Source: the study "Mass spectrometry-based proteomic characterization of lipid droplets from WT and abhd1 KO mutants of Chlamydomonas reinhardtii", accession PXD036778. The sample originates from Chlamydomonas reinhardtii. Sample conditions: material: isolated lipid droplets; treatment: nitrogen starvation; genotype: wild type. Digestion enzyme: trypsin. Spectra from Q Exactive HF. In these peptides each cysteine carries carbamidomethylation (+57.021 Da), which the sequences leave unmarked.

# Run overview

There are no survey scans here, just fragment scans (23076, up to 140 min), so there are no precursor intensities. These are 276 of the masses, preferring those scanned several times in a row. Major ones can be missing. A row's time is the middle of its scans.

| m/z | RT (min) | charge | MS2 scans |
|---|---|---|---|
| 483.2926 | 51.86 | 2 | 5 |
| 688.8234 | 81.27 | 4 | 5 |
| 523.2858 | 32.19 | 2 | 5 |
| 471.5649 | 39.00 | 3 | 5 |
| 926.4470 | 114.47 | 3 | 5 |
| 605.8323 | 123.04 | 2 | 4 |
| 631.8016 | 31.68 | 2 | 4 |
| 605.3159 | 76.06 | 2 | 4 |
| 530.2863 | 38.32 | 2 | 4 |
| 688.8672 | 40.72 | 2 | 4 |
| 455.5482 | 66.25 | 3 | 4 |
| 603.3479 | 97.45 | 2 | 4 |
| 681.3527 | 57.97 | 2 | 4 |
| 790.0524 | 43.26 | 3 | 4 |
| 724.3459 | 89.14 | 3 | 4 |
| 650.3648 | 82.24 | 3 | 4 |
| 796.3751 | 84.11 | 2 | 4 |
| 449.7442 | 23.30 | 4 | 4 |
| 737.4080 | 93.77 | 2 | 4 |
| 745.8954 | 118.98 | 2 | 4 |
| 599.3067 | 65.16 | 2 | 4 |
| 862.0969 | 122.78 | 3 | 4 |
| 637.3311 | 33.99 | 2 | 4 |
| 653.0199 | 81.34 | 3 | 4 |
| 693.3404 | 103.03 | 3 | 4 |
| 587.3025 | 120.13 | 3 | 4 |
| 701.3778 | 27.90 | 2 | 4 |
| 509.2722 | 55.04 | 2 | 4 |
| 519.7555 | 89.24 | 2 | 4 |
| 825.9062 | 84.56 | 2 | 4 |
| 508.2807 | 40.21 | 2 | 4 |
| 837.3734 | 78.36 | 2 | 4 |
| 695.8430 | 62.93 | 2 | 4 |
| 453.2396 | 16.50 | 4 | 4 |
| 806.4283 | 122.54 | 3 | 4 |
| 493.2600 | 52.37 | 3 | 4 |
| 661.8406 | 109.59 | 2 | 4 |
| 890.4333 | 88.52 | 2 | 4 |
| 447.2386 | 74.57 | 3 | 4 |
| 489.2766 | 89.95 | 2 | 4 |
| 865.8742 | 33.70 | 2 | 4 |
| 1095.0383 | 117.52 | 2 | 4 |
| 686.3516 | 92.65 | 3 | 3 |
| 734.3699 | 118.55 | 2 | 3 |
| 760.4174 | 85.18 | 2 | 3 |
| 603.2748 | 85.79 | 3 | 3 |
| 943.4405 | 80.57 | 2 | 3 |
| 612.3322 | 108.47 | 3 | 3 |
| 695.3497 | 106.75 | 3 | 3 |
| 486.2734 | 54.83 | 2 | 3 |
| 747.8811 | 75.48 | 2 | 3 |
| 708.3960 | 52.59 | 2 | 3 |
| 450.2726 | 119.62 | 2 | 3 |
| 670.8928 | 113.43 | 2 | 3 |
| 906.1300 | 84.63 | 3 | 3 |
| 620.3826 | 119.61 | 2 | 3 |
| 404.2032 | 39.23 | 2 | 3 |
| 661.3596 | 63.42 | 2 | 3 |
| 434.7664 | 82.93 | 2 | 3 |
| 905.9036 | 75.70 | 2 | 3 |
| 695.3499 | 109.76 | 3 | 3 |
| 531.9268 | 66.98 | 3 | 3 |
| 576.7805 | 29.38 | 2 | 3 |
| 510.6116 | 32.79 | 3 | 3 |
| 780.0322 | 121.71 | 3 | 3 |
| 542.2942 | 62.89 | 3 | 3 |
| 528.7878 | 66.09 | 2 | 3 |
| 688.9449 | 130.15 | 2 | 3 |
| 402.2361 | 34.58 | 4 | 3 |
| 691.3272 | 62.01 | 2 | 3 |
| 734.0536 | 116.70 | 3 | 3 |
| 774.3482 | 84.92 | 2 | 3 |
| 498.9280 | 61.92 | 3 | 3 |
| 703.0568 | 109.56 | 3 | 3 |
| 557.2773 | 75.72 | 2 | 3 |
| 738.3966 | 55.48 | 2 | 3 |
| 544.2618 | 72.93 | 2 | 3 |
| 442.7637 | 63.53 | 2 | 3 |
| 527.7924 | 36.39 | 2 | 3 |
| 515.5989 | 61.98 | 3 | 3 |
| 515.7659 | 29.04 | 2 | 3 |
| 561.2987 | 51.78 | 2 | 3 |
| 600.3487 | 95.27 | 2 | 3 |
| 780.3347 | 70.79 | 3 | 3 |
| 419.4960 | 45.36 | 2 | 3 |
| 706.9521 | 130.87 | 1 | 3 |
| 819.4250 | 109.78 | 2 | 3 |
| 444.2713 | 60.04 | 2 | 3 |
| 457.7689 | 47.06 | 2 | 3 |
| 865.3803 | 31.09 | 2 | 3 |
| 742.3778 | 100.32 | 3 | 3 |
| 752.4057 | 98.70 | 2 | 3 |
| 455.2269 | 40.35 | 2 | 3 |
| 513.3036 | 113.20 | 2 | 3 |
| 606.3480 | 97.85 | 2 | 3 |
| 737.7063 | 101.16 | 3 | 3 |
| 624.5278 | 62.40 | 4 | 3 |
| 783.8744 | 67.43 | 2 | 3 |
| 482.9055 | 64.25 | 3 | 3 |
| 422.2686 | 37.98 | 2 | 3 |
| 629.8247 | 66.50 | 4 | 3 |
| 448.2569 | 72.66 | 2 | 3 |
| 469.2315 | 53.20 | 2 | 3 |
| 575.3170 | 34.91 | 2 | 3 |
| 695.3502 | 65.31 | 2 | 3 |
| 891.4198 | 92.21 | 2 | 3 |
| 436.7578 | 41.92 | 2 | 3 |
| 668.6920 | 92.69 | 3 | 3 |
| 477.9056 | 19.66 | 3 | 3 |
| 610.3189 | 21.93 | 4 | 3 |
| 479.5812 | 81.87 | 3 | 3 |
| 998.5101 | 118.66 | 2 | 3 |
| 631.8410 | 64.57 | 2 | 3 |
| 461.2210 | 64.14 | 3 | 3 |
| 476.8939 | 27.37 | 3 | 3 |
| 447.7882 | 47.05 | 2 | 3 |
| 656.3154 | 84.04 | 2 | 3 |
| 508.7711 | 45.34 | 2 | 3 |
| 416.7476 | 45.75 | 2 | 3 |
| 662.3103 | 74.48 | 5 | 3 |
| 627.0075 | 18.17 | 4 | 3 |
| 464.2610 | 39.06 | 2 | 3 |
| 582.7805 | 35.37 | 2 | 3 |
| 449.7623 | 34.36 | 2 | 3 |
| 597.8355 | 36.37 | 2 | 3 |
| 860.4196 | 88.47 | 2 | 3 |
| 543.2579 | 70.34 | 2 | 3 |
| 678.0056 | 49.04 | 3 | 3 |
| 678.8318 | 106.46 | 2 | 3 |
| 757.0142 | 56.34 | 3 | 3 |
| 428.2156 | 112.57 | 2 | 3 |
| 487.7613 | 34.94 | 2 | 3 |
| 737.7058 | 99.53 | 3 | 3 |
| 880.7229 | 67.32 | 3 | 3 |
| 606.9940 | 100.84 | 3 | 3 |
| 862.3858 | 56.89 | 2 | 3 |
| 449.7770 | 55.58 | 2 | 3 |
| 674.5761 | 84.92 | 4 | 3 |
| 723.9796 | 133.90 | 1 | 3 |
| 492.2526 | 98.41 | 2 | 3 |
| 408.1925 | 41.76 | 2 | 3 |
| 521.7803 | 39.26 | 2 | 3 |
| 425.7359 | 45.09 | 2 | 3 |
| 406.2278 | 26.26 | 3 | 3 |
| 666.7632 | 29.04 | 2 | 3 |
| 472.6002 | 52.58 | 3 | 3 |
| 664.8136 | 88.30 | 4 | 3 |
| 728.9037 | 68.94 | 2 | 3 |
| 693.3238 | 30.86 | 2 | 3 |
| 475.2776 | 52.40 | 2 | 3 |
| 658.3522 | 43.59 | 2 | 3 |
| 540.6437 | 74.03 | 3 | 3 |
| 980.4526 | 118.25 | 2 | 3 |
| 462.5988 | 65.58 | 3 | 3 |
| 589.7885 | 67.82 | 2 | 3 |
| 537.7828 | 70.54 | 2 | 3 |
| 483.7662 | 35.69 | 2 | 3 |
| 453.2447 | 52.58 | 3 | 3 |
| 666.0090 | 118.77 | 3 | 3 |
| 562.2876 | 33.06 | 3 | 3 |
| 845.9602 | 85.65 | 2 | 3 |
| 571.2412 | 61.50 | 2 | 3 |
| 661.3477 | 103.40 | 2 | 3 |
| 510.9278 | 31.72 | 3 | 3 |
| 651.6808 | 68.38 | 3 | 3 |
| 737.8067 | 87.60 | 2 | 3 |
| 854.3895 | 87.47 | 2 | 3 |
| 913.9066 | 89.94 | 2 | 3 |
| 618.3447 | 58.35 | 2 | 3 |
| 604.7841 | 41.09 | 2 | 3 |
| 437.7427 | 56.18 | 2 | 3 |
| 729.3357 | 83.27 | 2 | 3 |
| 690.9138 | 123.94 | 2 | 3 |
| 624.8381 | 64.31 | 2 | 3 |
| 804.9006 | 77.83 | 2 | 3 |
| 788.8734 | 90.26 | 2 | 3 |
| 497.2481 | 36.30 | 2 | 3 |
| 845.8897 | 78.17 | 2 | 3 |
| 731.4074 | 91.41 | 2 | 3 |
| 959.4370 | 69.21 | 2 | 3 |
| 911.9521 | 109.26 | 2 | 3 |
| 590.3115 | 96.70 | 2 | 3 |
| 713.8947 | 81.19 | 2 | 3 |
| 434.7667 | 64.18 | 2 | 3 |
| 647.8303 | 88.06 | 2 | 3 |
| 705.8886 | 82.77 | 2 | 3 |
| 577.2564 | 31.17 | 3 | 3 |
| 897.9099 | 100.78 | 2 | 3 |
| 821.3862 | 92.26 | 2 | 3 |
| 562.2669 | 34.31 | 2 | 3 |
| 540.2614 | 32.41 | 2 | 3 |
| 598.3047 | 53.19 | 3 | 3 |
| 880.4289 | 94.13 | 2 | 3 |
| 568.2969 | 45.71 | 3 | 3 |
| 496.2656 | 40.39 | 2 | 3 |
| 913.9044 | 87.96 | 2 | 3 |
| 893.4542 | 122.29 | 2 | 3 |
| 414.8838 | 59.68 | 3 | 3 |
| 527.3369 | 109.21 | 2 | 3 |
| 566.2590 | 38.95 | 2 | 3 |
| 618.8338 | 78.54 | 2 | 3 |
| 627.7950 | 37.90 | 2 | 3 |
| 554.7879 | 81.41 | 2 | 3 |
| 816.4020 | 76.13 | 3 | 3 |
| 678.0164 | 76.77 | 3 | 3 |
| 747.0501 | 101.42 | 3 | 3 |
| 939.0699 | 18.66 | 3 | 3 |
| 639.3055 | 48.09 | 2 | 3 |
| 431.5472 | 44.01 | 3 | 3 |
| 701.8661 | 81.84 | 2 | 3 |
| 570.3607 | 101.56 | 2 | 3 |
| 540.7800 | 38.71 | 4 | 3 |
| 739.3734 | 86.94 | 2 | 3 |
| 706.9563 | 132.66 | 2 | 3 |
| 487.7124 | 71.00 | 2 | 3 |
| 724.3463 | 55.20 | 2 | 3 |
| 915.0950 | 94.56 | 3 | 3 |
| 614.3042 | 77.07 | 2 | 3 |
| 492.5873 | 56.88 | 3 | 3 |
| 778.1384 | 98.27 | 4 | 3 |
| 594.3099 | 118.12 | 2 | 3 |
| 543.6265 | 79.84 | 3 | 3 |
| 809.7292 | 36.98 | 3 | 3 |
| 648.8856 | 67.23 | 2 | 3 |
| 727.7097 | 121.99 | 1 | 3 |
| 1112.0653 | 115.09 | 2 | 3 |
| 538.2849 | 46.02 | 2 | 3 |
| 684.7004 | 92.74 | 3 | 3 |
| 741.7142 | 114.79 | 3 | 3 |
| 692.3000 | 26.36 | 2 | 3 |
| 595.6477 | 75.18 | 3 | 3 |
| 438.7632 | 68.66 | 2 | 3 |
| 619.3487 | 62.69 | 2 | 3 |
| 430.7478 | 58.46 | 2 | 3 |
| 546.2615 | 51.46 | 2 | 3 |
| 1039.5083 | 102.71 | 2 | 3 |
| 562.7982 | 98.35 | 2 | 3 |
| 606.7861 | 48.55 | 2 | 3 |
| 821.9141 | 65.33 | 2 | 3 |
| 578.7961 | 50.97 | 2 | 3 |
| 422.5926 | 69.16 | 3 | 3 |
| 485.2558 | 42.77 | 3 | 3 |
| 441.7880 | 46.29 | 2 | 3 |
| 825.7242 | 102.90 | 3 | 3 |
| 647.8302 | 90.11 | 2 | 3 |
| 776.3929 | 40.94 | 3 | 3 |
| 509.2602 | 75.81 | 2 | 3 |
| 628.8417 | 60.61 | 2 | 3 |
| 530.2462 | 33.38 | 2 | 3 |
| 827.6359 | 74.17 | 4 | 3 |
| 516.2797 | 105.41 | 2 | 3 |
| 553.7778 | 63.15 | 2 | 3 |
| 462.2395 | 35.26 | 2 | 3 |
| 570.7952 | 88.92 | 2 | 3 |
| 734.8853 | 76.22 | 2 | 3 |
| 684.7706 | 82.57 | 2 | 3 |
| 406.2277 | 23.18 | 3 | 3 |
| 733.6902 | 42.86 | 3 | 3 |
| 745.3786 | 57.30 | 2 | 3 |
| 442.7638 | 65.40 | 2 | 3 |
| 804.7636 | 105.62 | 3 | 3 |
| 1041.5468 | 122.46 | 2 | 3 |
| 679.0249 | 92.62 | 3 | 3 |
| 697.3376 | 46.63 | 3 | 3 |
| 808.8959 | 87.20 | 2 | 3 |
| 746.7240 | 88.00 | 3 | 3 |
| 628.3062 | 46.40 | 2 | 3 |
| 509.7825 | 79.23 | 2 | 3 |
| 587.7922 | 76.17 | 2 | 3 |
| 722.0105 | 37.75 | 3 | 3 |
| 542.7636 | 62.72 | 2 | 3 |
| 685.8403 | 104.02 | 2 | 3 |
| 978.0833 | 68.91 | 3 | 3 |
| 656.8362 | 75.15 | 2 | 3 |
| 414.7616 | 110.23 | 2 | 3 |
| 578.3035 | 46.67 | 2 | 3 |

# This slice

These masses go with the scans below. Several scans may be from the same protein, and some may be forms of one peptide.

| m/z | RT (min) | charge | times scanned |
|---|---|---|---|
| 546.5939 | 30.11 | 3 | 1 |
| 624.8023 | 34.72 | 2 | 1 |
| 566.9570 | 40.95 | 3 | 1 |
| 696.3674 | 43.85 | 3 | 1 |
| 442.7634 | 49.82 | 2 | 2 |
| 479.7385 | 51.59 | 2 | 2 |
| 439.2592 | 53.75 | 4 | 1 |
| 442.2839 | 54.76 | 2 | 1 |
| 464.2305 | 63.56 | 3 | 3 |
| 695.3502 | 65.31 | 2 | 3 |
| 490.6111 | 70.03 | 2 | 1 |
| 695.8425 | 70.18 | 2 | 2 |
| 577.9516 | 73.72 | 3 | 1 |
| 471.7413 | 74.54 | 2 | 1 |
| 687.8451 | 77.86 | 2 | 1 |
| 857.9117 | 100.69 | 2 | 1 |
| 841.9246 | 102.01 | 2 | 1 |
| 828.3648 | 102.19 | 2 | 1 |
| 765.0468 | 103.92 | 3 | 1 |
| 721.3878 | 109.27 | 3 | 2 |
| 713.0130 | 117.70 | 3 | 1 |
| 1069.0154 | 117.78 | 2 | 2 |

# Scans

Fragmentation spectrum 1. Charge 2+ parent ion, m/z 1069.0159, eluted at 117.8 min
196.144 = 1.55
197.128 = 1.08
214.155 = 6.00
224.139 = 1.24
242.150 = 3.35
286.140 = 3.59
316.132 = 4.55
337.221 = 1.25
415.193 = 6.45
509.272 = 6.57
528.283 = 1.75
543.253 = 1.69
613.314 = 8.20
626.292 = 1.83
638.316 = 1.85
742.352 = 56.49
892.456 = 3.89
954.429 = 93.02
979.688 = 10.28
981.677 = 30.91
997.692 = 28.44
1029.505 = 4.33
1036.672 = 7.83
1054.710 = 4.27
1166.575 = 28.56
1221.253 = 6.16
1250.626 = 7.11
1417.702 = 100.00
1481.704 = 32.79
Peak annotations:
613.314 → y(4)
742.352 → y(5)
954.429 → y(7)
1166.575 → y(9)
1481.704 → y(12)
242.150 → b(2)
1417.702 → y(12)-CH4SO
224.139 → b(2)-H2O
337.221 → b(3)-H2O
509.272 → b(5)-H2O
638.316 → b(6)-H2O
214.155 → a(2)
286.140 → internal LGD
316.132 → internal PAM[+15.9949]
528.283 → internal PAM[+15.9949]VL
626.292 → internal PDERQ
Proposed sequence: QILGDEPAM[+15.9949]VLPDERQFY (highly likely, 90%)
Protein: Mitochondrial NADH:ubiquinone oxidoreductase 13 kDa subunit (CHLRE_03g204650v5, Q6QIV9)

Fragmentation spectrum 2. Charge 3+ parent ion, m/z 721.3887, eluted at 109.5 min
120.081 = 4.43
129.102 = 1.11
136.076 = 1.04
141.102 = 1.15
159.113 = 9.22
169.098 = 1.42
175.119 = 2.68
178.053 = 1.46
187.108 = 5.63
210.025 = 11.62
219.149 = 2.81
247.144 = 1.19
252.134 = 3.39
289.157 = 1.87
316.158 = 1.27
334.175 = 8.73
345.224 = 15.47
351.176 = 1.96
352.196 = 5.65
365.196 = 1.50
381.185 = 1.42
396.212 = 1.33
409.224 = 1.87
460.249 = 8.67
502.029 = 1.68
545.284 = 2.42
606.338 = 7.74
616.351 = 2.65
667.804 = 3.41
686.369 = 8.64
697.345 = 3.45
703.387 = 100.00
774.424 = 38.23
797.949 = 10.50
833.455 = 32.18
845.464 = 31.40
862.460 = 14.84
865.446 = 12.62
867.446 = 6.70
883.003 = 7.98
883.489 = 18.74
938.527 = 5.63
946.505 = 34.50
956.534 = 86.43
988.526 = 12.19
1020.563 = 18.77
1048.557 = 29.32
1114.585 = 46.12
Peak annotations:
175.119 → y(1)
345.224 → y(3)
606.338 → y(5)
703.387 → y(6)
352.196 → y(6) 2+
774.424 → y(7)
845.464 → y(8)
946.505 → y(9)
1114.585 → y(11)
865.446 → y(17) 2+
988.526 → y(19) 2+
187.108 → b(2)
334.175 → b(3)
1048.557 → b(10)
686.369 → y(6)-NH3
833.455 → y(17)-CH4SO 2+
956.534 → y(19)-CH4SO 2+
169.098 → b(2)-H2O
159.113 → a(2)
1020.563 → a(10)
219.149 → internal VF-CO
247.144 → internal VF
120.081 → imm. F
Proposed sequence: SVFVALRGM[+15.9949]APATAAPFNGLR (almost certain, 99%)
Protein: Uncharacterized protein (CHLRE_02g079800v5, A0A2K3E0I6)

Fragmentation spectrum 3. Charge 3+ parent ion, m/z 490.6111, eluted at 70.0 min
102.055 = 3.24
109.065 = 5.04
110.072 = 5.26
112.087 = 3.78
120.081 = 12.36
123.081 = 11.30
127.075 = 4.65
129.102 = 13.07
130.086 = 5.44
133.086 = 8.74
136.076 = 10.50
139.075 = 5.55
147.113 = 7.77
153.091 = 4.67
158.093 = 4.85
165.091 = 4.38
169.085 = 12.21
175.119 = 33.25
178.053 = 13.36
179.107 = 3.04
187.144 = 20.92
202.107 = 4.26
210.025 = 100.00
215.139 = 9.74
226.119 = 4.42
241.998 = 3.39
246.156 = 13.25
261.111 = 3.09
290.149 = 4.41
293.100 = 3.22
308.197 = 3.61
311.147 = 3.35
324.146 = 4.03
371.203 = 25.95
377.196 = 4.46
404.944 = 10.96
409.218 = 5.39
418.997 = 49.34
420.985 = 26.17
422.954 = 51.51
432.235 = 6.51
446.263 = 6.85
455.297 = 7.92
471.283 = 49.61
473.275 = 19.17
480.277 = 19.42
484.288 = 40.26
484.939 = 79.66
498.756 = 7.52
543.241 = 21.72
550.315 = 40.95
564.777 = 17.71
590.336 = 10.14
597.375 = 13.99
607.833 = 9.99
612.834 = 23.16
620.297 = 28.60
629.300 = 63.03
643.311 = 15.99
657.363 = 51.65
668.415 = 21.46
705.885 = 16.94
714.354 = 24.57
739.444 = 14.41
Peak annotations:
175.119 → y(1)
246.156 → y(2)
550.315 → y(10) 2+
607.833 → y(11) 2+
657.363 → y(12) 2+
371.203 → b(3)
484.288 → b(4)
597.375 → b(5)
668.415 → b(6)
739.444 → b(7)
612.834 → b(11) 2+
158.093 → y(1)-NH3
643.311 → y(5)-NH3
714.354 → y(6)-NH3
120.081 → b(2)-NH3 2+
484.939 → precursor-NH3 3+
102.055 → imm. E
112.087 → imm. R-NH3
Proposed sequence: RVDLLAAAEREAR (almost certain, 99%)
Protein: AIG1-type G domain-containing protein (CHLRE_17g734300v5, A0A2K3CR90)

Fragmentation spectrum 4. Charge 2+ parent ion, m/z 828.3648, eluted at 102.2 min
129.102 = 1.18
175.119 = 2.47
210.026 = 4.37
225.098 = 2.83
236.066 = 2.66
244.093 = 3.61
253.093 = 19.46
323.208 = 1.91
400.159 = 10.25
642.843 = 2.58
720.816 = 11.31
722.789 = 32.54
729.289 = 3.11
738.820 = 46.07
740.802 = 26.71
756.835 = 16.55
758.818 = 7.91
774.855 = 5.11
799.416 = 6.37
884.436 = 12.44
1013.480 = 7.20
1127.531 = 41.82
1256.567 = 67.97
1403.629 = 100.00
Peak annotations:
175.119 → y(1)
884.436 → y(6)
1013.480 → y(7)
1127.531 → y(8)
1256.567 → y(9)
1403.629 → y(10)
253.093 → b(2)
400.159 → b(3)
225.098 → a(2)
244.093 → internal EN
Proposed sequence: DHFENEFVWNYR (almost certain, 99%)
Protein: Mitochondrial NADH:ubiquinone oxidoreductase 13 kDa subunit (CHLRE_03g204650v5, Q6QIV9)

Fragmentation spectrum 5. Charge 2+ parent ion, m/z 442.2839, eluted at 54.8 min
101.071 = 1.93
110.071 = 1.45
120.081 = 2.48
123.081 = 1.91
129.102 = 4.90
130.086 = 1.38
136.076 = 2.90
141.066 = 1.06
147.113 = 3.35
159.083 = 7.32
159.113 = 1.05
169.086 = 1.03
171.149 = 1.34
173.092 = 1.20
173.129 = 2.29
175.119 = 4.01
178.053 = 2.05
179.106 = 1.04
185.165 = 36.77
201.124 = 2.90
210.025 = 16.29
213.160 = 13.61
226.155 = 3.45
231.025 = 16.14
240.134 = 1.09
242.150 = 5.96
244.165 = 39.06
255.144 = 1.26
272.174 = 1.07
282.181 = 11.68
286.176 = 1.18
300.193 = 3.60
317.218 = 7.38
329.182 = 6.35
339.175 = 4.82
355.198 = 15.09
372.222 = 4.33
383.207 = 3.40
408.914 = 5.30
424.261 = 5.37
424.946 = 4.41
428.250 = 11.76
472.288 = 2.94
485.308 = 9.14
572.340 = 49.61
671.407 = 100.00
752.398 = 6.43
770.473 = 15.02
Peak annotations:
147.113 → y(1)
244.165 → y(2)
372.222 → y(3)
485.308 → y(4)
572.340 → y(5)
671.407 → y(6)
770.473 → y(7)
213.160 → b(2)
129.102 → y(1)-H2O
130.086 → y(1)-NH3
226.155 → y(2)-H2O
355.198 → y(3)-NH3
185.165 → a(2)
173.129 → internal SL-CO
201.124 → internal SL
242.150 → internal LQ
282.181 → internal VSL-H2O
286.176 → internal VVS
300.193 → internal VSL
329.182 → internal SLQ
428.250 → internal VSLQ
101.071 → imm. Q
Proposed sequence: LVVSLQPK (almost certain, 99%)
Protein: Peroxisomal biogenesis factor 11 (CHLRE_12g540500v5, A0A2K3D6X8)

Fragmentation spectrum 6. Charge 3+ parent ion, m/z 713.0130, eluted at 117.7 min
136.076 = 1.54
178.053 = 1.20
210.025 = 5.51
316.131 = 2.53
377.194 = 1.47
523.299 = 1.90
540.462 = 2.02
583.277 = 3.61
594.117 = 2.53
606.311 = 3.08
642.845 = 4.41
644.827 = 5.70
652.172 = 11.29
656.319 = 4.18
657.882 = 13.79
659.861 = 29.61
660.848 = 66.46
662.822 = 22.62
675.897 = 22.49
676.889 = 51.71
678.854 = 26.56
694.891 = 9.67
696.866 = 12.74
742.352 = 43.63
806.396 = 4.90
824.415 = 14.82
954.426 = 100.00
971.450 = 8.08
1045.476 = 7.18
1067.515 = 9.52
Peak annotations:
742.352 → y(5)
954.426 → y(7)
1067.515 → y(8)
656.319 → b(6)
824.415 → b(8)
971.450 → b(9)
806.396 → b(8)-H2O
316.131 → internal PAM[+15.9949]
136.076 → imm. Y
Proposed sequence: QILGDEPAM[+15.9949]VLPDERQFY (highly likely, 90%)
Protein: Mitochondrial NADH:ubiquinone oxidoreductase 13 kDa subunit (CHLRE_03g204650v5, Q6QIV9)

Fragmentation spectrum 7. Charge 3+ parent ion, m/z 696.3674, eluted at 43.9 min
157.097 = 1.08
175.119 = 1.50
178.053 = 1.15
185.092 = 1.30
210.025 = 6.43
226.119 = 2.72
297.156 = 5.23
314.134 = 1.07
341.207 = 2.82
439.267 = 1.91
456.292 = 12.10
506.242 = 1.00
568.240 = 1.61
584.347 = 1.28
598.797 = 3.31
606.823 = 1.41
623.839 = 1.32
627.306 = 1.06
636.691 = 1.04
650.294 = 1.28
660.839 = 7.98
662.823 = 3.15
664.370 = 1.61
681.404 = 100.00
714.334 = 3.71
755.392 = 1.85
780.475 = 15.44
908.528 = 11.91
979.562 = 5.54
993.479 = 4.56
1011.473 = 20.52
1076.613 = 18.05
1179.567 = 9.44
Peak annotations:
175.119 → y(1)
456.292 → y(4)
584.347 → y(5)
681.404 → y(6)
341.207 → y(6) 2+
780.475 → y(7)
908.528 → y(8)
979.562 → y(9)
1076.613 → y(10)
185.092 → b(2)
314.134 → b(3)
714.334 → b(7)
1011.473 → b(10)
506.242 → b(10) 2+
1179.567 → b(12)
439.267 → y(4)-NH3
664.370 → y(6)-NH3
568.240 → b(6)-H2O
993.479 → b(10)-H2O
157.097 → a(2)
226.119 → internal PQ
297.156 → internal PAQ
627.306 → internal PEGSQK
Proposed sequence: SPEGSQKPAEPAQVPQPIAR (almost certain, 99%)
Protein: Protein kinase domain-containing protein (CHLRE_02g117050v5, A0A2K3E3D1)

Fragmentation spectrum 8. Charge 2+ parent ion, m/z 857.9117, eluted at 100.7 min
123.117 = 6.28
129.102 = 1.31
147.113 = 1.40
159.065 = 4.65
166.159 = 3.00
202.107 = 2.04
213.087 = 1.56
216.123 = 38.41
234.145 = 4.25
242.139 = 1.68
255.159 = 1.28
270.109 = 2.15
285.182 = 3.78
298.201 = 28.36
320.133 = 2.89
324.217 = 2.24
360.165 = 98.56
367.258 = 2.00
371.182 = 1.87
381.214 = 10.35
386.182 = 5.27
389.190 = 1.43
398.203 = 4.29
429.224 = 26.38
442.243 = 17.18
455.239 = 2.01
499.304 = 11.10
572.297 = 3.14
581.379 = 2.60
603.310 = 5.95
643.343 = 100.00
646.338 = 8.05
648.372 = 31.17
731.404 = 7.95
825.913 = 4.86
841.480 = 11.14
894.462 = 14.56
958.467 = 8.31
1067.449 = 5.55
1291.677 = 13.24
Peak annotations:
147.113 → y(1)
234.145 → y(2)
381.214 → y(3)
648.372 → y(6)
398.203 → y(7) 2+
958.467 → y(8)
572.297 → y(10) 2+
1067.449 → b(9)
129.102 → y(1)-H2O
731.404 → y(7)-CH4SO
1291.677 → y(12)-CH4SO
825.913 → precursor-CH4SO 2+
Proposed sequence: [-17.0265]-QFTPDGKYM[+15.9949]PGIFSK (highly likely, 90%)
Protein: Mitochondrial NADH:ubiquinone oxidoreductase 13 kDa subunit (CHLRE_03g204650v5, Q6QIV9)

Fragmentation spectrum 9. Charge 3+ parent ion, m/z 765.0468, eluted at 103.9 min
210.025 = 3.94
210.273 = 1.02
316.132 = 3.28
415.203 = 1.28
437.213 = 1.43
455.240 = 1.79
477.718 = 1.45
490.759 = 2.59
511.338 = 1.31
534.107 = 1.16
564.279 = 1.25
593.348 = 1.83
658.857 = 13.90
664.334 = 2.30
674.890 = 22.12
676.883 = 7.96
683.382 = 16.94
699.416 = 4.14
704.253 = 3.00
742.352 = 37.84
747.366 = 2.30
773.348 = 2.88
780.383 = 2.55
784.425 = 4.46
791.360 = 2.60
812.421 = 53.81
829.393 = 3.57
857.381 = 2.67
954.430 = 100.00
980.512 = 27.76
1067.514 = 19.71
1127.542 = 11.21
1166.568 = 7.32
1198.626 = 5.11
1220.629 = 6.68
Against scan 1, this peptide measures about 156.10 Da heavier. Shared peaks include that scan's y(5), y(7) and y(9).
Peak annotations:
742.352 → y(5)
857.381 → y(6)
954.430 → y(7)
477.718 → y(7) 2+
1067.514 → y(8)
1166.568 → y(9)
511.338 → b(4)
683.382 → b(6)
812.421 → b(7)
455.240 → b(8) 2+
980.512 → b(9)
490.759 → b(9) 2+
1127.542 → b(10)
564.279 → b(10) 2+
784.425 → a(7)
316.132 → internal PAM[+15.9949]
Proposed sequence: RQILGDEPAM[+15.9949]VLPDERQFY (almost certain, 99%)
Protein: Mitochondrial NADH:ubiquinone oxidoreductase 13 kDa subunit (CHLRE_03g204650v5, Q6QIV9)

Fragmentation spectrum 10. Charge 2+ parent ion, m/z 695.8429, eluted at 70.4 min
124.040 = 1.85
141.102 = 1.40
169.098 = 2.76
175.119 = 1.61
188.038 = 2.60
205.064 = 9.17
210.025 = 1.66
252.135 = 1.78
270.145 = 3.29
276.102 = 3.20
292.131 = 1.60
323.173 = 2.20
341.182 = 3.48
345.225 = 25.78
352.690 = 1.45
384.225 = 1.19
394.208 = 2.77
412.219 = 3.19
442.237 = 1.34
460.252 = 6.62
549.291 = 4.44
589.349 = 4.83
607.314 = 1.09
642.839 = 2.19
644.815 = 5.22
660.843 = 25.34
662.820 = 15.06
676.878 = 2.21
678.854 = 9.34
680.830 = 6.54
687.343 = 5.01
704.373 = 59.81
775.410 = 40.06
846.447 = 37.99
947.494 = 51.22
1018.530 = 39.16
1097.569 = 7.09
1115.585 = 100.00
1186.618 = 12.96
Peak annotations:
175.119 → y(1)
345.225 → y(3)
460.252 → y(4)
607.314 → y(5)
704.373 → y(6)
775.410 → y(7)
846.447 → y(8)
947.494 → y(9)
1018.530 → y(10)
1115.585 → y(11)
1186.618 → y(12)
205.064 → b(2)
276.102 → b(3)
1097.569 → y(11)-H2O
549.291 → y(11)-H2O 2+
141.102 → internal AP-CO
169.098 → internal AP
252.135 → internal PAT-H2O
270.145 → internal PAT
341.182 → internal APAT
412.219 → internal PATAA
Proposed sequence: GM[+15.9949]APATAAPFN[+0.9840]GLR (almost certain, 99%)
Protein: Uncharacterized protein (CHLRE_02g079800v5, A0A2K3E0I6)

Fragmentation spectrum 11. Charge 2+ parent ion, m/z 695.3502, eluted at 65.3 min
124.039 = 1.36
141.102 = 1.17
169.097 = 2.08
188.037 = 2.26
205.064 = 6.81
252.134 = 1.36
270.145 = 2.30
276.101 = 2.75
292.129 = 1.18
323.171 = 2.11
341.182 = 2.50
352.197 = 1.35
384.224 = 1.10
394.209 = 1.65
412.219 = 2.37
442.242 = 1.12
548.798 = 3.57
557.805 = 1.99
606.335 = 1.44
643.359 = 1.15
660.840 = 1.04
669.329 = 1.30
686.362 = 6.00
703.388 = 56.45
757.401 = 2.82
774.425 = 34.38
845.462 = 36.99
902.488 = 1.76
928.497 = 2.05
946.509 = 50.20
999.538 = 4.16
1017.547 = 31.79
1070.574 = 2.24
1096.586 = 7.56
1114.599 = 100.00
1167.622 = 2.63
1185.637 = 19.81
Against scan 10, this peptide measures about 0.99 Da lighter. Shared peaks include that scan's b(2) and b(3). Shifted by that mass: scan 10's y(5) to 606.335, y(6) to 703.388, y(7) to 774.425, y(8) to 845.462, y(9) to 946.509.
Peak annotations:
606.335 → y(5)
703.388 → y(6)
774.425 → y(7)
845.462 → y(8)
946.509 → y(9)
1017.547 → y(10)
1114.599 → y(11)
557.805 → y(11) 2+
1185.637 → y(12)
205.064 → b(2)
276.101 → b(3)
442.242 → y(4)-NH3
686.362 → y(6)-NH3
757.401 → y(7)-NH3
928.497 → y(9)-H2O
999.538 → y(10)-H2O
1096.586 → y(11)-H2O
548.798 → y(11)-H2O 2+
1167.622 → y(12)-H2O
141.102 → internal AP-CO
169.097 → internal AP
252.134 → internal PAT-H2O
270.145 → internal PAT
341.182 → internal APAT
412.219 → internal PATAA
Proposed sequence: GM[+15.9949]APATAAPFNGLR (almost certain, 99%)
Protein: Uncharacterized protein (CHLRE_02g079800v5, A0A2K3E0I6)

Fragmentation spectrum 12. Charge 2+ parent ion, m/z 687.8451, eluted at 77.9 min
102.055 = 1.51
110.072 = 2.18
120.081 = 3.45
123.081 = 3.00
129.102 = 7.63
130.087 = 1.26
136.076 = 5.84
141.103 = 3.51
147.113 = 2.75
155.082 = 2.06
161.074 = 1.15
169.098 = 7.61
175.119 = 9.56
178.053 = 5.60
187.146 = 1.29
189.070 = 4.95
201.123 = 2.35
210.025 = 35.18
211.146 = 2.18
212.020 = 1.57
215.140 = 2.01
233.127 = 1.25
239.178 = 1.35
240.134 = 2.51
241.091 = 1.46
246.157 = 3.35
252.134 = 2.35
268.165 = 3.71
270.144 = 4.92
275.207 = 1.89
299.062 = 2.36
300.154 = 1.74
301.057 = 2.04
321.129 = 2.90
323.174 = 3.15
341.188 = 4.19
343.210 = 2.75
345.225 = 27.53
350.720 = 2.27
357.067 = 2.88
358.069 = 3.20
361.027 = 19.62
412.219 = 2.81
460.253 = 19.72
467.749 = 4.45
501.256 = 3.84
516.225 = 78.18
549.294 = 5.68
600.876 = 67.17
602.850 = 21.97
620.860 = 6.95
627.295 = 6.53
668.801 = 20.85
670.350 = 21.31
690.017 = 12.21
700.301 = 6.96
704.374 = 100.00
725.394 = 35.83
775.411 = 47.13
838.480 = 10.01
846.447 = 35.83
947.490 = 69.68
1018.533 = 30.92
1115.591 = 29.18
Relative to scan 10, the neutral mass is about 16.00 Da lighter. Shared peaks include that scan's y(3), y(4), y(6), y(7), y(8), y(9), y(10) and y(11). Moved by the same mass: that scan's b(2) to 189.070.
Peak annotations:
175.119 → y(1)
345.225 → y(3)
460.253 → y(4)
704.374 → y(6)
775.411 → y(7)
846.447 → y(8)
947.490 → y(9)
1018.533 → y(10)
1115.591 → y(11)
189.070 → b(2)
501.256 → y(10)-NH3 2+
549.294 → y(11)-H2O 2+
161.074 → a(2)
141.103 → internal AP-CO
169.098 → internal AP
240.134 → internal APA
252.134 → internal PAT-H2O
270.144 → internal PAT
412.219 → internal PATAA
120.081 → imm. F
Proposed sequence: GMAPATAAPFN[+0.9840]GLR (almost certain, 99%)
Protein: Uncharacterized protein (CHLRE_02g079800v5, A0A2K3E0I6)

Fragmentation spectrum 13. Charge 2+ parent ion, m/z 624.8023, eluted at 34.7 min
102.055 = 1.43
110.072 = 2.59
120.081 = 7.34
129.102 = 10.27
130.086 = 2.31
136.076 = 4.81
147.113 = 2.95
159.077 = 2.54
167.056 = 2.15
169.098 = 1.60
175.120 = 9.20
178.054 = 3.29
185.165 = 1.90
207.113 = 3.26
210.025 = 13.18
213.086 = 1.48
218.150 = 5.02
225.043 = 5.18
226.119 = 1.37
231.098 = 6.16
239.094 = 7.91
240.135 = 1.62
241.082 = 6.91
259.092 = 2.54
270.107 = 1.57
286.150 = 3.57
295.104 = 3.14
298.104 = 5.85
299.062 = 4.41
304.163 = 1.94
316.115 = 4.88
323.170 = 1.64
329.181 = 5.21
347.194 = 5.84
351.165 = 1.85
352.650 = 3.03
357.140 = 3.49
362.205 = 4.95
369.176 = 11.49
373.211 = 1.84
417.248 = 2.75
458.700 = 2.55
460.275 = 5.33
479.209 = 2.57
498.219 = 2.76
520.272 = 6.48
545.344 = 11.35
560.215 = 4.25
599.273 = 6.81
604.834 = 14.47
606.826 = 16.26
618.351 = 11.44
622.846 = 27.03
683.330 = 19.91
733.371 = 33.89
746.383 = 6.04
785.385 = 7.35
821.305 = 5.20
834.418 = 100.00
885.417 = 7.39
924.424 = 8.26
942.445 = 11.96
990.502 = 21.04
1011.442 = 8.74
Peak annotations:
147.113 → y(1)
218.150 → y(2)
347.194 → y(3)
460.275 → y(4)
618.351 → y(6)
733.371 → y(7)
834.418 → y(8)
990.502 → y(10)
259.092 → b(2)
316.115 → b(3)
129.102 → y(1)-H2O
130.086 → y(1)-NH3
329.181 → y(3)-H2O
241.082 → b(2)-H2O
298.104 → b(3)-H2O
498.219 → b(5)-H2O
102.055 → a(1)
231.098 → a(2)
Proposed sequence: EEGVTDSALEAK (almost certain, 99%)
Protein: Peroxisomal biogenesis factor 11 (CHLRE_12g540500v5, A0A2K3D6X8)
Likely also present: GTFGTTYSATNK/2 at m/z 624.30, with b(2) 159.077, y(3) 362.205, y(5) 520.272, y(6) 683.330, y(9) 942.445

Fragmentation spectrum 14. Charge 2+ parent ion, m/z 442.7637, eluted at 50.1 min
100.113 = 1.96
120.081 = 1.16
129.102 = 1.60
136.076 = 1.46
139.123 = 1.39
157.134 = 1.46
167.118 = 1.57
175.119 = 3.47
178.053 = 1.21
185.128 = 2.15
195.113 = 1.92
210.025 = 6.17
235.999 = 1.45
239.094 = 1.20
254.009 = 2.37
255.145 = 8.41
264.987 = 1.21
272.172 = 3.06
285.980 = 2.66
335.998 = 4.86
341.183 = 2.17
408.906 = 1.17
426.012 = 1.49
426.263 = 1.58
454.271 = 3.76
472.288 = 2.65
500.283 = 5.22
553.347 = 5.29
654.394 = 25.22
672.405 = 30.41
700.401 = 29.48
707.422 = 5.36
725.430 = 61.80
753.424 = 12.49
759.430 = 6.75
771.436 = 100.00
Peak annotations:
175.119 → y(1)
472.288 → y(4)
700.401 → y(6)
771.436 → y(7)
185.128 → b(2)
753.424 → y(7)-H2O
167.118 → b(2)-H2O
157.134 → a(2)
Proposed sequence: LADLPLSR (about even, 45%)
Protein: Right handed beta helix domain-containing protein (CHLRE_10g434850v5, A0A2K3DA39), if the peptide is right

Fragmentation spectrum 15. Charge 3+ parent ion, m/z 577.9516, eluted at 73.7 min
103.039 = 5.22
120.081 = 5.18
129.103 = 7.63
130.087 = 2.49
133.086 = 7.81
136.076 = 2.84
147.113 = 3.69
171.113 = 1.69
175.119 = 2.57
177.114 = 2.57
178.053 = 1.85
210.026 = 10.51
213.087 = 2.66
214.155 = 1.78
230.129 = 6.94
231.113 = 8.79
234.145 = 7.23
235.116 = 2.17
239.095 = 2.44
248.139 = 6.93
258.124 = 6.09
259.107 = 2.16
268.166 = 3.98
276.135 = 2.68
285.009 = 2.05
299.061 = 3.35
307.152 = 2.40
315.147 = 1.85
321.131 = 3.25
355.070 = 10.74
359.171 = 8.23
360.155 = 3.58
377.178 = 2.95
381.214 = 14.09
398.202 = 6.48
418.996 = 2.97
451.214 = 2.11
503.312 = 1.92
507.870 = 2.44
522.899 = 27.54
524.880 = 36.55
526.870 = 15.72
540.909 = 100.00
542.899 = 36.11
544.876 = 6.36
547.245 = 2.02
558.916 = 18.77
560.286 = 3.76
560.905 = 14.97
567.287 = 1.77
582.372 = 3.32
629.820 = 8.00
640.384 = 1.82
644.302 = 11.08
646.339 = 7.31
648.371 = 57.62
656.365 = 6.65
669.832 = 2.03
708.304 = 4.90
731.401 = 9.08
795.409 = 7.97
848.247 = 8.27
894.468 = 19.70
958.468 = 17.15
Relative to scan 8, the neutral mass is about 17.02 Da heavier. Recurring here: scan 8's y(1), y(2), y(3), y(6), y(7) 2+ and y(8).
Peak annotations:
147.113 → y(1)
234.145 → y(2)
381.214 → y(3)
648.371 → y(6)
795.409 → y(7)
398.202 → y(7) 2+
958.468 → y(8)
276.135 → b(2)
377.178 → b(3)
129.103 → y(1)-H2O
130.087 → y(1)-NH3
894.468 → y(8)-CH4SO
669.832 → y(12)-NH3 2+
258.124 → b(2)-H2O
259.107 → b(2)-NH3
359.171 → b(3)-H2O
360.155 → b(3)-NH3
248.139 → a(2)
268.166 → internal PGI
708.304 → internal PDGKYM[+15.9949]
120.081 → imm. F
136.076 → imm. Y
Proposed sequence: QFTPDGKYM[+15.9949]PGIFSK (almost certain, 99%)
Protein: Mitochondrial NADH:ubiquinone oxidoreductase 13 kDa subunit (CHLRE_03g204650v5, Q6QIV9)

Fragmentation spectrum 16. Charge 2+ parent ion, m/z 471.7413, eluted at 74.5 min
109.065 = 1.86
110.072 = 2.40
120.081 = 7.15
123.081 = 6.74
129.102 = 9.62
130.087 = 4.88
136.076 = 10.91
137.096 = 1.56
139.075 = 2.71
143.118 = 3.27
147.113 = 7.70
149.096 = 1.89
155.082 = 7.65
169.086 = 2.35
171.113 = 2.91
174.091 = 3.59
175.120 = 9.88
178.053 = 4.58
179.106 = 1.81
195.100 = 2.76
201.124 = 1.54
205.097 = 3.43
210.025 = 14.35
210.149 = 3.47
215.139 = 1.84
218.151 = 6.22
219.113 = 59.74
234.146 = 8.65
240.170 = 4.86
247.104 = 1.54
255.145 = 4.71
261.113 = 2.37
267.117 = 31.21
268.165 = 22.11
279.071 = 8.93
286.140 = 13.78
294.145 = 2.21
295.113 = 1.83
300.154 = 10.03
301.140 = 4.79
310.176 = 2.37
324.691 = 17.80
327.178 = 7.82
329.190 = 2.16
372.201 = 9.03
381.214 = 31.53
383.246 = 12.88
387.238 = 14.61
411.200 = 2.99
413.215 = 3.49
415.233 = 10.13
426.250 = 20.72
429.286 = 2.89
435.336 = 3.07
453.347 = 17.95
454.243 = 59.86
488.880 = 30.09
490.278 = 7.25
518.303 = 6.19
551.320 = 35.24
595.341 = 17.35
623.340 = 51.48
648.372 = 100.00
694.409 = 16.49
Against scan 15, the neutral mass is about 789.36 Da lighter. Recurring here: that scan's y(1), y(2), y(3) and y(6).
Peak annotations:
147.113 → y(1)
234.146 → y(2)
381.214 → y(3)
551.320 → y(5)
648.372 → y(6)
324.691 → y(6) 2+
295.113 → b(2)
129.102 → y(1)-H2O
130.087 → y(1)-NH3
267.117 → a(2)
268.165 → internal PGI
415.233 → internal PGIF
120.081 → imm. F
136.076 → imm. Y
Proposed sequence: YMPGIFSK (highly likely, 95%)
Protein: Mitochondrial NADH:ubiquinone oxidoreductase 13 kDa subunit (CHLRE_03g204650v5, Q6QIV9)

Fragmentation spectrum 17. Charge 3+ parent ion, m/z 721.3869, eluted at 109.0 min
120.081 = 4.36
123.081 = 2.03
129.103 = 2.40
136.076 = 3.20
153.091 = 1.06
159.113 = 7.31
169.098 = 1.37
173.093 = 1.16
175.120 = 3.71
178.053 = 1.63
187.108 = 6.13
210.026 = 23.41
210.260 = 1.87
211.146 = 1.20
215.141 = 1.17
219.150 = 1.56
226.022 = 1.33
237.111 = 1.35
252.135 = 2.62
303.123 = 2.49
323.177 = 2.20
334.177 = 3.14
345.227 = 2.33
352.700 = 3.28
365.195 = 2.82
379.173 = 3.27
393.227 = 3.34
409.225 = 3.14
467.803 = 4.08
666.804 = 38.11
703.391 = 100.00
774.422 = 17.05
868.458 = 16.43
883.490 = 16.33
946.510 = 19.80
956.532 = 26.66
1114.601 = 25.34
Same precursor as scan 2. Shared peaks include that scan's b(2), b(3), y(1), y(3), y(6), y(7), y(9) and y(11).
Peak annotations:
175.120 → y(1)
345.227 → y(3)
703.391 → y(6)
774.422 → y(7)
946.510 → y(9)
1114.601 → y(11)
187.108 → b(2)
334.177 → b(3)
169.098 → b(2)-H2O
159.113 → a(2)
173.093 → internal AT
120.081 → imm. F
Proposed sequence: SVFVALRGM[+15.9949]APATAAPFNGLR (highly likely, 90%)
Protein: Uncharacterized protein (CHLRE_02g079800v5, A0A2K3E0I6)

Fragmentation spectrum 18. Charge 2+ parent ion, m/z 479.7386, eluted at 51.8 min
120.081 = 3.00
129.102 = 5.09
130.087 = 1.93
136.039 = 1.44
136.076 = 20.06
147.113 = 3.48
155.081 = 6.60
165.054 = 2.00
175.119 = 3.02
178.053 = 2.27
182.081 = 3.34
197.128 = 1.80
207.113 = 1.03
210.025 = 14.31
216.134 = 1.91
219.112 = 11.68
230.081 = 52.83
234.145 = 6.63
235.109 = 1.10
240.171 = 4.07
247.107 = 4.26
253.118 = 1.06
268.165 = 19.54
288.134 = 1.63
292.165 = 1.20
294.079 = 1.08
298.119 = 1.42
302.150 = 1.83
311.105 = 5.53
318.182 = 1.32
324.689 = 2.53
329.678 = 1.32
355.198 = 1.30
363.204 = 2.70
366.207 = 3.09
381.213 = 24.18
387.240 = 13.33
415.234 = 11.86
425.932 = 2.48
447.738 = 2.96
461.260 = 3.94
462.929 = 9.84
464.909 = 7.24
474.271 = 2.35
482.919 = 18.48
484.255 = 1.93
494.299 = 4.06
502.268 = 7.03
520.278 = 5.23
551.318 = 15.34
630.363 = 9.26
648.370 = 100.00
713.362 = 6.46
Compared with scan 16, the neutral mass is about 15.99 Da heavier. The peaks in common include scan 16's y(1), y(2), y(3), y(5), y(6) and y(6) 2+. Moved by the same mass: that scan's b(2) to 311.105.
Peak annotations:
147.113 → y(1)
234.145 → y(2)
381.213 → y(3)
494.299 → y(4)
551.318 → y(5)
648.370 → y(6)
324.689 → y(6) 2+
311.105 → b(2)
129.102 → y(1)-H2O
130.087 → y(1)-NH3
216.134 → y(2)-H2O
363.204 → y(3)-H2O
630.363 → y(6)-H2O
247.107 → b(2)-CH4SO
447.738 → precursor-CH4SO 2+
155.081 → internal PG
207.113 → internal FS-CO
235.109 → internal FS
268.165 → internal PGI
318.182 → internal GIF
415.234 → internal PGIF
502.268 → internal PGIFS
120.081 → imm. F
136.076 → imm. Y
Proposed sequence: YM[+15.9949]PGIFSK (almost certain, 99%)
Protein: Mitochondrial NADH:ubiquinone oxidoreductase 13 kDa subunit (CHLRE_03g204650v5, Q6QIV9)

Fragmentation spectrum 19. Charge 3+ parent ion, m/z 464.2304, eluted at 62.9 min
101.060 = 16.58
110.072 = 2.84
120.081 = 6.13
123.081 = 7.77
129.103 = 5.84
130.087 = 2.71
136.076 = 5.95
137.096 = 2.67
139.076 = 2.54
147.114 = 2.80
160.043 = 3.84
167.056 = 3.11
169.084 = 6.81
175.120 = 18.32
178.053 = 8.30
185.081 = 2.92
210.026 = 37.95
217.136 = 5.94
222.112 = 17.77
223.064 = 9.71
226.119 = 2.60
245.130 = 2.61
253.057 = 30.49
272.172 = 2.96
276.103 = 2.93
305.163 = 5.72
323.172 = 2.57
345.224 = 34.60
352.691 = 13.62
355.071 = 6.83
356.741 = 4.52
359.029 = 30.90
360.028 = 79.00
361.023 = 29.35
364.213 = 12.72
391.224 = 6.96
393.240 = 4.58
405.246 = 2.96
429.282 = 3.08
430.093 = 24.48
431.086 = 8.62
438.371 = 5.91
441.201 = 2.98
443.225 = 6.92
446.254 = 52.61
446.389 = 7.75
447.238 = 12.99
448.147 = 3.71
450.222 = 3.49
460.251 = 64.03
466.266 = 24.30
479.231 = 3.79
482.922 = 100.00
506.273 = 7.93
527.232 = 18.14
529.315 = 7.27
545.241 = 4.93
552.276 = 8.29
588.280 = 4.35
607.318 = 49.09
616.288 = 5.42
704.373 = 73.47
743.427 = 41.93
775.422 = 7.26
Same neutral mass as scan 10, at another charge, but 8 min earlier. Recurring here: scan 10's b(3), y(1), y(3), y(4), y(5), y(6) and y(7).
Peak annotations:
175.120 → y(1)
345.224 → y(3)
460.251 → y(4)
607.318 → y(5)
704.373 → y(6)
352.691 → y(6) 2+
775.422 → y(7)
276.103 → b(3)
545.241 → b(6)
443.225 → y(4)-NH3
222.112 → y(4)-NH3 2+
527.232 → b(6)-H2O
552.276 → b(7)-CH4SO
120.081 → imm. F
Proposed sequence: GM[+15.9949]APATAAPFN[+0.9840]GLR (almost certain, 98%)
Protein: Uncharacterized protein (CHLRE_02g079800v5, A0A2K3E0I6)

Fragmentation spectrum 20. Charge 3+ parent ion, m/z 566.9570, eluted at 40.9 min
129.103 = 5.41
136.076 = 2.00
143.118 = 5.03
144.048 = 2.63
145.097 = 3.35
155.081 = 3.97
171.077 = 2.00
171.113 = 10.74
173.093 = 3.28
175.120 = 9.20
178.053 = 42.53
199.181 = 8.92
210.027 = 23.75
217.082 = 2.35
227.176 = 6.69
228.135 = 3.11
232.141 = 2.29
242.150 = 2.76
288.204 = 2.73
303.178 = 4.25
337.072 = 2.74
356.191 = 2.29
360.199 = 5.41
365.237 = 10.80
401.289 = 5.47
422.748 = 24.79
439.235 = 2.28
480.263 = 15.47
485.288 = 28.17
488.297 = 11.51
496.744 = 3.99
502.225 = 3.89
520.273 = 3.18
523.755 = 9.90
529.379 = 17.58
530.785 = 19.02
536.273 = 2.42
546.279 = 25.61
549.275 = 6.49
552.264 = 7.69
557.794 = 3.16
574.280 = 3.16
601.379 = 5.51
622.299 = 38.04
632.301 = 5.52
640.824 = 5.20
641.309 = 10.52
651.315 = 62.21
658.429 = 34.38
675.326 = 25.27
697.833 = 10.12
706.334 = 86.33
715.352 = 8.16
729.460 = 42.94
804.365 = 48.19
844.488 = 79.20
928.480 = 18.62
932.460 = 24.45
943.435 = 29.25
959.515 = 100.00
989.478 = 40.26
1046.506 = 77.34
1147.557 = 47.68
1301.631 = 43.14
Peak annotations:
175.120 → y(1)
303.178 → y(3)
546.279 → y(5)
675.326 → y(6)
804.365 → y(7)
932.460 → y(8)
989.478 → y(9)
1046.506 → y(10)
523.755 → y(10) 2+
1147.557 → y(11)
574.280 → y(11) 2+
1301.631 → y(13)
651.315 → y(13) 2+
715.352 → y(14) 2+
171.113 → b(2)
706.334 → y(14)-H2O 2+
143.118 → a(2)
155.081 → internal GP
228.135 → internal VQ
356.191 → internal AVQG
Proposed sequence: VAVQGPTGGKEEGWGAR (almost certain, 99%)
Protein: AIG1-type G domain-containing protein (CHLRE_17g734300v5, A0A2K3CR90)

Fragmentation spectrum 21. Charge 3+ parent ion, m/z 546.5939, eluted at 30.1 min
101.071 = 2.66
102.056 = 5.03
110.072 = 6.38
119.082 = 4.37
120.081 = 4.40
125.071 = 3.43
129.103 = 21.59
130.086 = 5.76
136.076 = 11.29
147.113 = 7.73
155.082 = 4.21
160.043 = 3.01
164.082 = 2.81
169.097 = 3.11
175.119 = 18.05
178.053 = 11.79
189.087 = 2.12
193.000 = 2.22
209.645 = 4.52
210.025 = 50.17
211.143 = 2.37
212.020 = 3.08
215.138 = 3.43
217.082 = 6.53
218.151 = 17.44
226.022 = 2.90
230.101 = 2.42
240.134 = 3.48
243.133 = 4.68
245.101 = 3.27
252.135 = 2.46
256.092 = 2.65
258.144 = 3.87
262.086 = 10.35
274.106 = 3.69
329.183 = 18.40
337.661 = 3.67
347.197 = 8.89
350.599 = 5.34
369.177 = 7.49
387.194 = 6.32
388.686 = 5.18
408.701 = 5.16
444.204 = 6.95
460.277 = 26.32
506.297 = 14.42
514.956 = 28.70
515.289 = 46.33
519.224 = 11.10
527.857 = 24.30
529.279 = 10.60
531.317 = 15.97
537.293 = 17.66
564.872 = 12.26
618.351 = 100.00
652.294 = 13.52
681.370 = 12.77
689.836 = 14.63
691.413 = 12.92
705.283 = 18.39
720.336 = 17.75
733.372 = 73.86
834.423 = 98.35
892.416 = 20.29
Against scan 13, this peptide measures about 389.17 Da heavier. Recurring here: that scan's y(1), y(2), y(3), y(4), y(6), y(7) and y(8). Moved by the same mass: scan 13's b(3) to 705.283 (b(6) here).
Peak annotations:
147.113 → y(1)
218.151 → y(2)
347.197 → y(3)
460.277 → y(4)
531.317 → y(5)
618.351 → y(6)
733.372 → y(7)
834.423 → y(8)
262.086 → b(2)
519.224 → b(4)
705.283 → b(6)
129.103 → y(1)-H2O
130.086 → y(1)-NH3
329.183 → y(3)-H2O
444.204 → b(8)-H2O 2+
189.087 → internal TD-CO
215.138 → internal LE-CO
217.082 → internal TD
240.134 → internal KE-H2O
243.133 → internal LE
256.092 → internal DSA-H2O
258.144 → internal KE
274.106 → internal DSA
102.056 → imm. E
Proposed sequence: TCKEEGVTDSALEAK (almost certain, 99%)
Protein: Peroxisomal biogenesis factor 11 (CHLRE_12g540500v5, A0A2K3D6X8)

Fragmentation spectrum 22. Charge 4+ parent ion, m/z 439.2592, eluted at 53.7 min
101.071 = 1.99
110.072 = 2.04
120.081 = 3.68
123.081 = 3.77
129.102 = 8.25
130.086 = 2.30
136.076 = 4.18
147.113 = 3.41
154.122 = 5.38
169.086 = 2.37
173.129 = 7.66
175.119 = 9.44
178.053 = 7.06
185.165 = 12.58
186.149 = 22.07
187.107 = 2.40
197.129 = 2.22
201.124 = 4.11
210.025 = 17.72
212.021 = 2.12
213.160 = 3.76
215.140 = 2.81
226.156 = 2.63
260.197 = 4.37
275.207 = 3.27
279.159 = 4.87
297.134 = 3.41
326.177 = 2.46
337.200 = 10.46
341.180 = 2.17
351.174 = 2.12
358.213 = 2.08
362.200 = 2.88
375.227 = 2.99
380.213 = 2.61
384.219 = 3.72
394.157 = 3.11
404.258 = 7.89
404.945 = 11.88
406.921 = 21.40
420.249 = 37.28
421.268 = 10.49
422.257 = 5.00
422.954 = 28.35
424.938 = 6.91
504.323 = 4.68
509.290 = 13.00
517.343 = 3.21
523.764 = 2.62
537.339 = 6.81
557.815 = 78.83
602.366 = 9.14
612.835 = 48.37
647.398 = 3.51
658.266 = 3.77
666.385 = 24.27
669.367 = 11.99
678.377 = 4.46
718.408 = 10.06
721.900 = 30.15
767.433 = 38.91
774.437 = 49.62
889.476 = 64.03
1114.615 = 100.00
Peak annotations:
175.119 → y(1)
404.258 → y(3)
517.343 → y(4)
774.437 → y(6)
889.476 → y(7)
509.290 → y(8) 2+
1114.615 → y(9)
557.815 → y(9) 2+
678.377 → y(11) 2+
721.900 → y(12) 2+
213.160 → b(2)
612.835 → y(10)-H2O 2+
185.165 → a(2)
173.129 → internal SL-CO
187.107 → internal VS
197.129 → internal LT-H2O
201.124 → internal SL
215.140 → internal LT
226.156 → internal PK
341.180 → internal PKD
101.071 → imm. Q
Proposed sequence: LVVSLQPKDQELTKR (almost certain, 99%)
Protein: Peroxisomal biogenesis factor 11 (CHLRE_12g540500v5, A0A2K3D6X8)

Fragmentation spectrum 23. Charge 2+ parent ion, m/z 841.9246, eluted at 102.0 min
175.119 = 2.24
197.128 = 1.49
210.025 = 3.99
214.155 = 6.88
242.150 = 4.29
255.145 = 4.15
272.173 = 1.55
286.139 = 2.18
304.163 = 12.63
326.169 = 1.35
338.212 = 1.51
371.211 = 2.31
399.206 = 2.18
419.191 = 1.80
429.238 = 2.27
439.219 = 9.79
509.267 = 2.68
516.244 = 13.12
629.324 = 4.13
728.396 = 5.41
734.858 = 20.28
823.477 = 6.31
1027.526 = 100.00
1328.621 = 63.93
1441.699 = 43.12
Peak annotations:
175.119 → y(1)
304.163 → y(2)
419.191 → y(3)
516.244 → y(4)
629.324 → y(5)
728.396 → y(6)
1027.526 → y(9)
1328.621 → y(12)
1441.699 → y(13)
242.150 → b(2)
338.212 → b(3)-NH3
509.267 → b(5)-H2O
214.155 → a(2)
286.139 → internal LGD
326.169 → internal LPD
399.206 → internal PAMV
Proposed sequence: QILGDEPAMVLPDER (almost certain, 99%)
Protein: Mitochondrial NADH:ubiquinone oxidoreductase 13 kDa subunit (CHLRE_03g204650v5, Q6QIV9)

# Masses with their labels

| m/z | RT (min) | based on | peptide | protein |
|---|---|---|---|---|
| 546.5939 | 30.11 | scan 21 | TCKEEGVTDSALEAK | Peroxisomal biogenesis factor 11 (A0A2K3D6X8) |
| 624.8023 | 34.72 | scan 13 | EEGVTDSALEAK | Peroxisomal biogenesis factor 11 (A0A2K3D6X8) |
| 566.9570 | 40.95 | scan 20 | VAVQGPTGGKEEGWGAR | AIG1-type G domain-containing protein (A0A2K3CR90) |
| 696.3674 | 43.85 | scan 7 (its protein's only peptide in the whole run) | SPEGSQKPAEPAQVPQPIAR | Protein kinase domain-containing protein (A0A2K3E3D1) (rests on one peptide) |
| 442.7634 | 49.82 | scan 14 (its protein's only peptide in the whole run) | LADLPLSR (only a guess) | Right handed beta helix domain-containing protein (A0A2K3DA39), if the peptide is right (rests on one peptide) |
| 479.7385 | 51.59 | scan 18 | YM[+15.9949]PGIFSK | Mitochondrial NADH:ubiquinone oxidoreductase 13 kDa subunit (Q6QIV9) |
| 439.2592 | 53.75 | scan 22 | LVVSLQPKDQELTKR | Peroxisomal biogenesis factor 11 (A0A2K3D6X8) |
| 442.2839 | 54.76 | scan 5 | LVVSLQPK | Peroxisomal biogenesis factor 11 (A0A2K3D6X8) |
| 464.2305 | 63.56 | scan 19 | GM[+15.9949]APATAAPFN[+0.9840]GLR | Uncharacterized protein (A0A2K3E0I6) |
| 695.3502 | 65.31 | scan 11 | GM[+15.9949]APATAAPFNGLR | Uncharacterized protein (A0A2K3E0I6) |
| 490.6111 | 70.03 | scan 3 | RVDLLAAAEREAR | AIG1-type G domain-containing protein (A0A2K3CR90) |
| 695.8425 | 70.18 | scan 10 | GM[+15.9949]APATAAPFN[+0.9840]GLR | Uncharacterized protein (A0A2K3E0I6) |
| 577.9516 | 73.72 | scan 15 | QFTPDGKYM[+15.9949]PGIFSK | Mitochondrial NADH:ubiquinone oxidoreductase 13 kDa subunit (Q6QIV9) |
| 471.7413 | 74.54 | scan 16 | YMPGIFSK | Mitochondrial NADH:ubiquinone oxidoreductase 13 kDa subunit (Q6QIV9) |
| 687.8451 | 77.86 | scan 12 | GMAPATAAPFN[+0.9840]GLR | Uncharacterized protein (A0A2K3E0I6) |
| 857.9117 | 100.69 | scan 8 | [-17.0265]-QFTPDGKYM[+15.9949]PGIFSK | Mitochondrial NADH:ubiquinone oxidoreductase 13 kDa subunit (Q6QIV9) |
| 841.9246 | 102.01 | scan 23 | QILGDEPAMVLPDER | Mitochondrial NADH:ubiquinone oxidoreductase 13 kDa subunit (Q6QIV9) |
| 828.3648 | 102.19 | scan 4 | DHFENEFVWNYR | Mitochondrial NADH:ubiquinone oxidoreductase 13 kDa subunit (Q6QIV9) |
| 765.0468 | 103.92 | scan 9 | RQILGDEPAM[+15.9949]VLPDERQFY | Mitochondrial NADH:ubiquinone oxidoreductase 13 kDa subunit (Q6QIV9) |
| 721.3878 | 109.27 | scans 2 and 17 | SVFVALRGM[+15.9949]APATAAPFNGLR | Uncharacterized protein (A0A2K3E0I6) |
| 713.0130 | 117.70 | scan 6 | QILGDEPAM[+15.9949]VLPDERQFY | Mitochondrial NADH:ubiquinone oxidoreductase 13 kDa subunit (Q6QIV9) |
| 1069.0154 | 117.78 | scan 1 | QILGDEPAM[+15.9949]VLPDERQFY | Mitochondrial NADH:ubiquinone oxidoreductase 13 kDa subunit (Q6QIV9) |

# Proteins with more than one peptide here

- Scans 1, 4, 6, 8, 9, 15, 16, 18 and 23: 6 peptides of Mitochondrial NADH:ubiquinone oxidoreductase 13 kDa subunit (CHLRE_03g204650v5, Q6QIV9). These scans cover residues 38-52, 77-88 and 124-142 of its 142 residues.
- Scans 2, 10, 11, 12, 17 and 19: 2 peptides of Uncharacterized protein (CHLRE_02g079800v5, A0A2K3E0I6). These scans cover residues 123-143 of its 150 residues.
- Scans 3 and 20: 2 peptides of AIG1-type G domain-containing protein (CHLRE_17g734300v5, A0A2K3CR90). These scans cover residues 250-262 and 815-831 of its 967 residues.
- Scans 5, 13, 21 and 22: 4 peptides of Peroxisomal biogenesis factor 11 (CHLRE_12g540500v5, A0A2K3D6X8). These scans cover residues 35-49 and 162-176 of its 237 residues.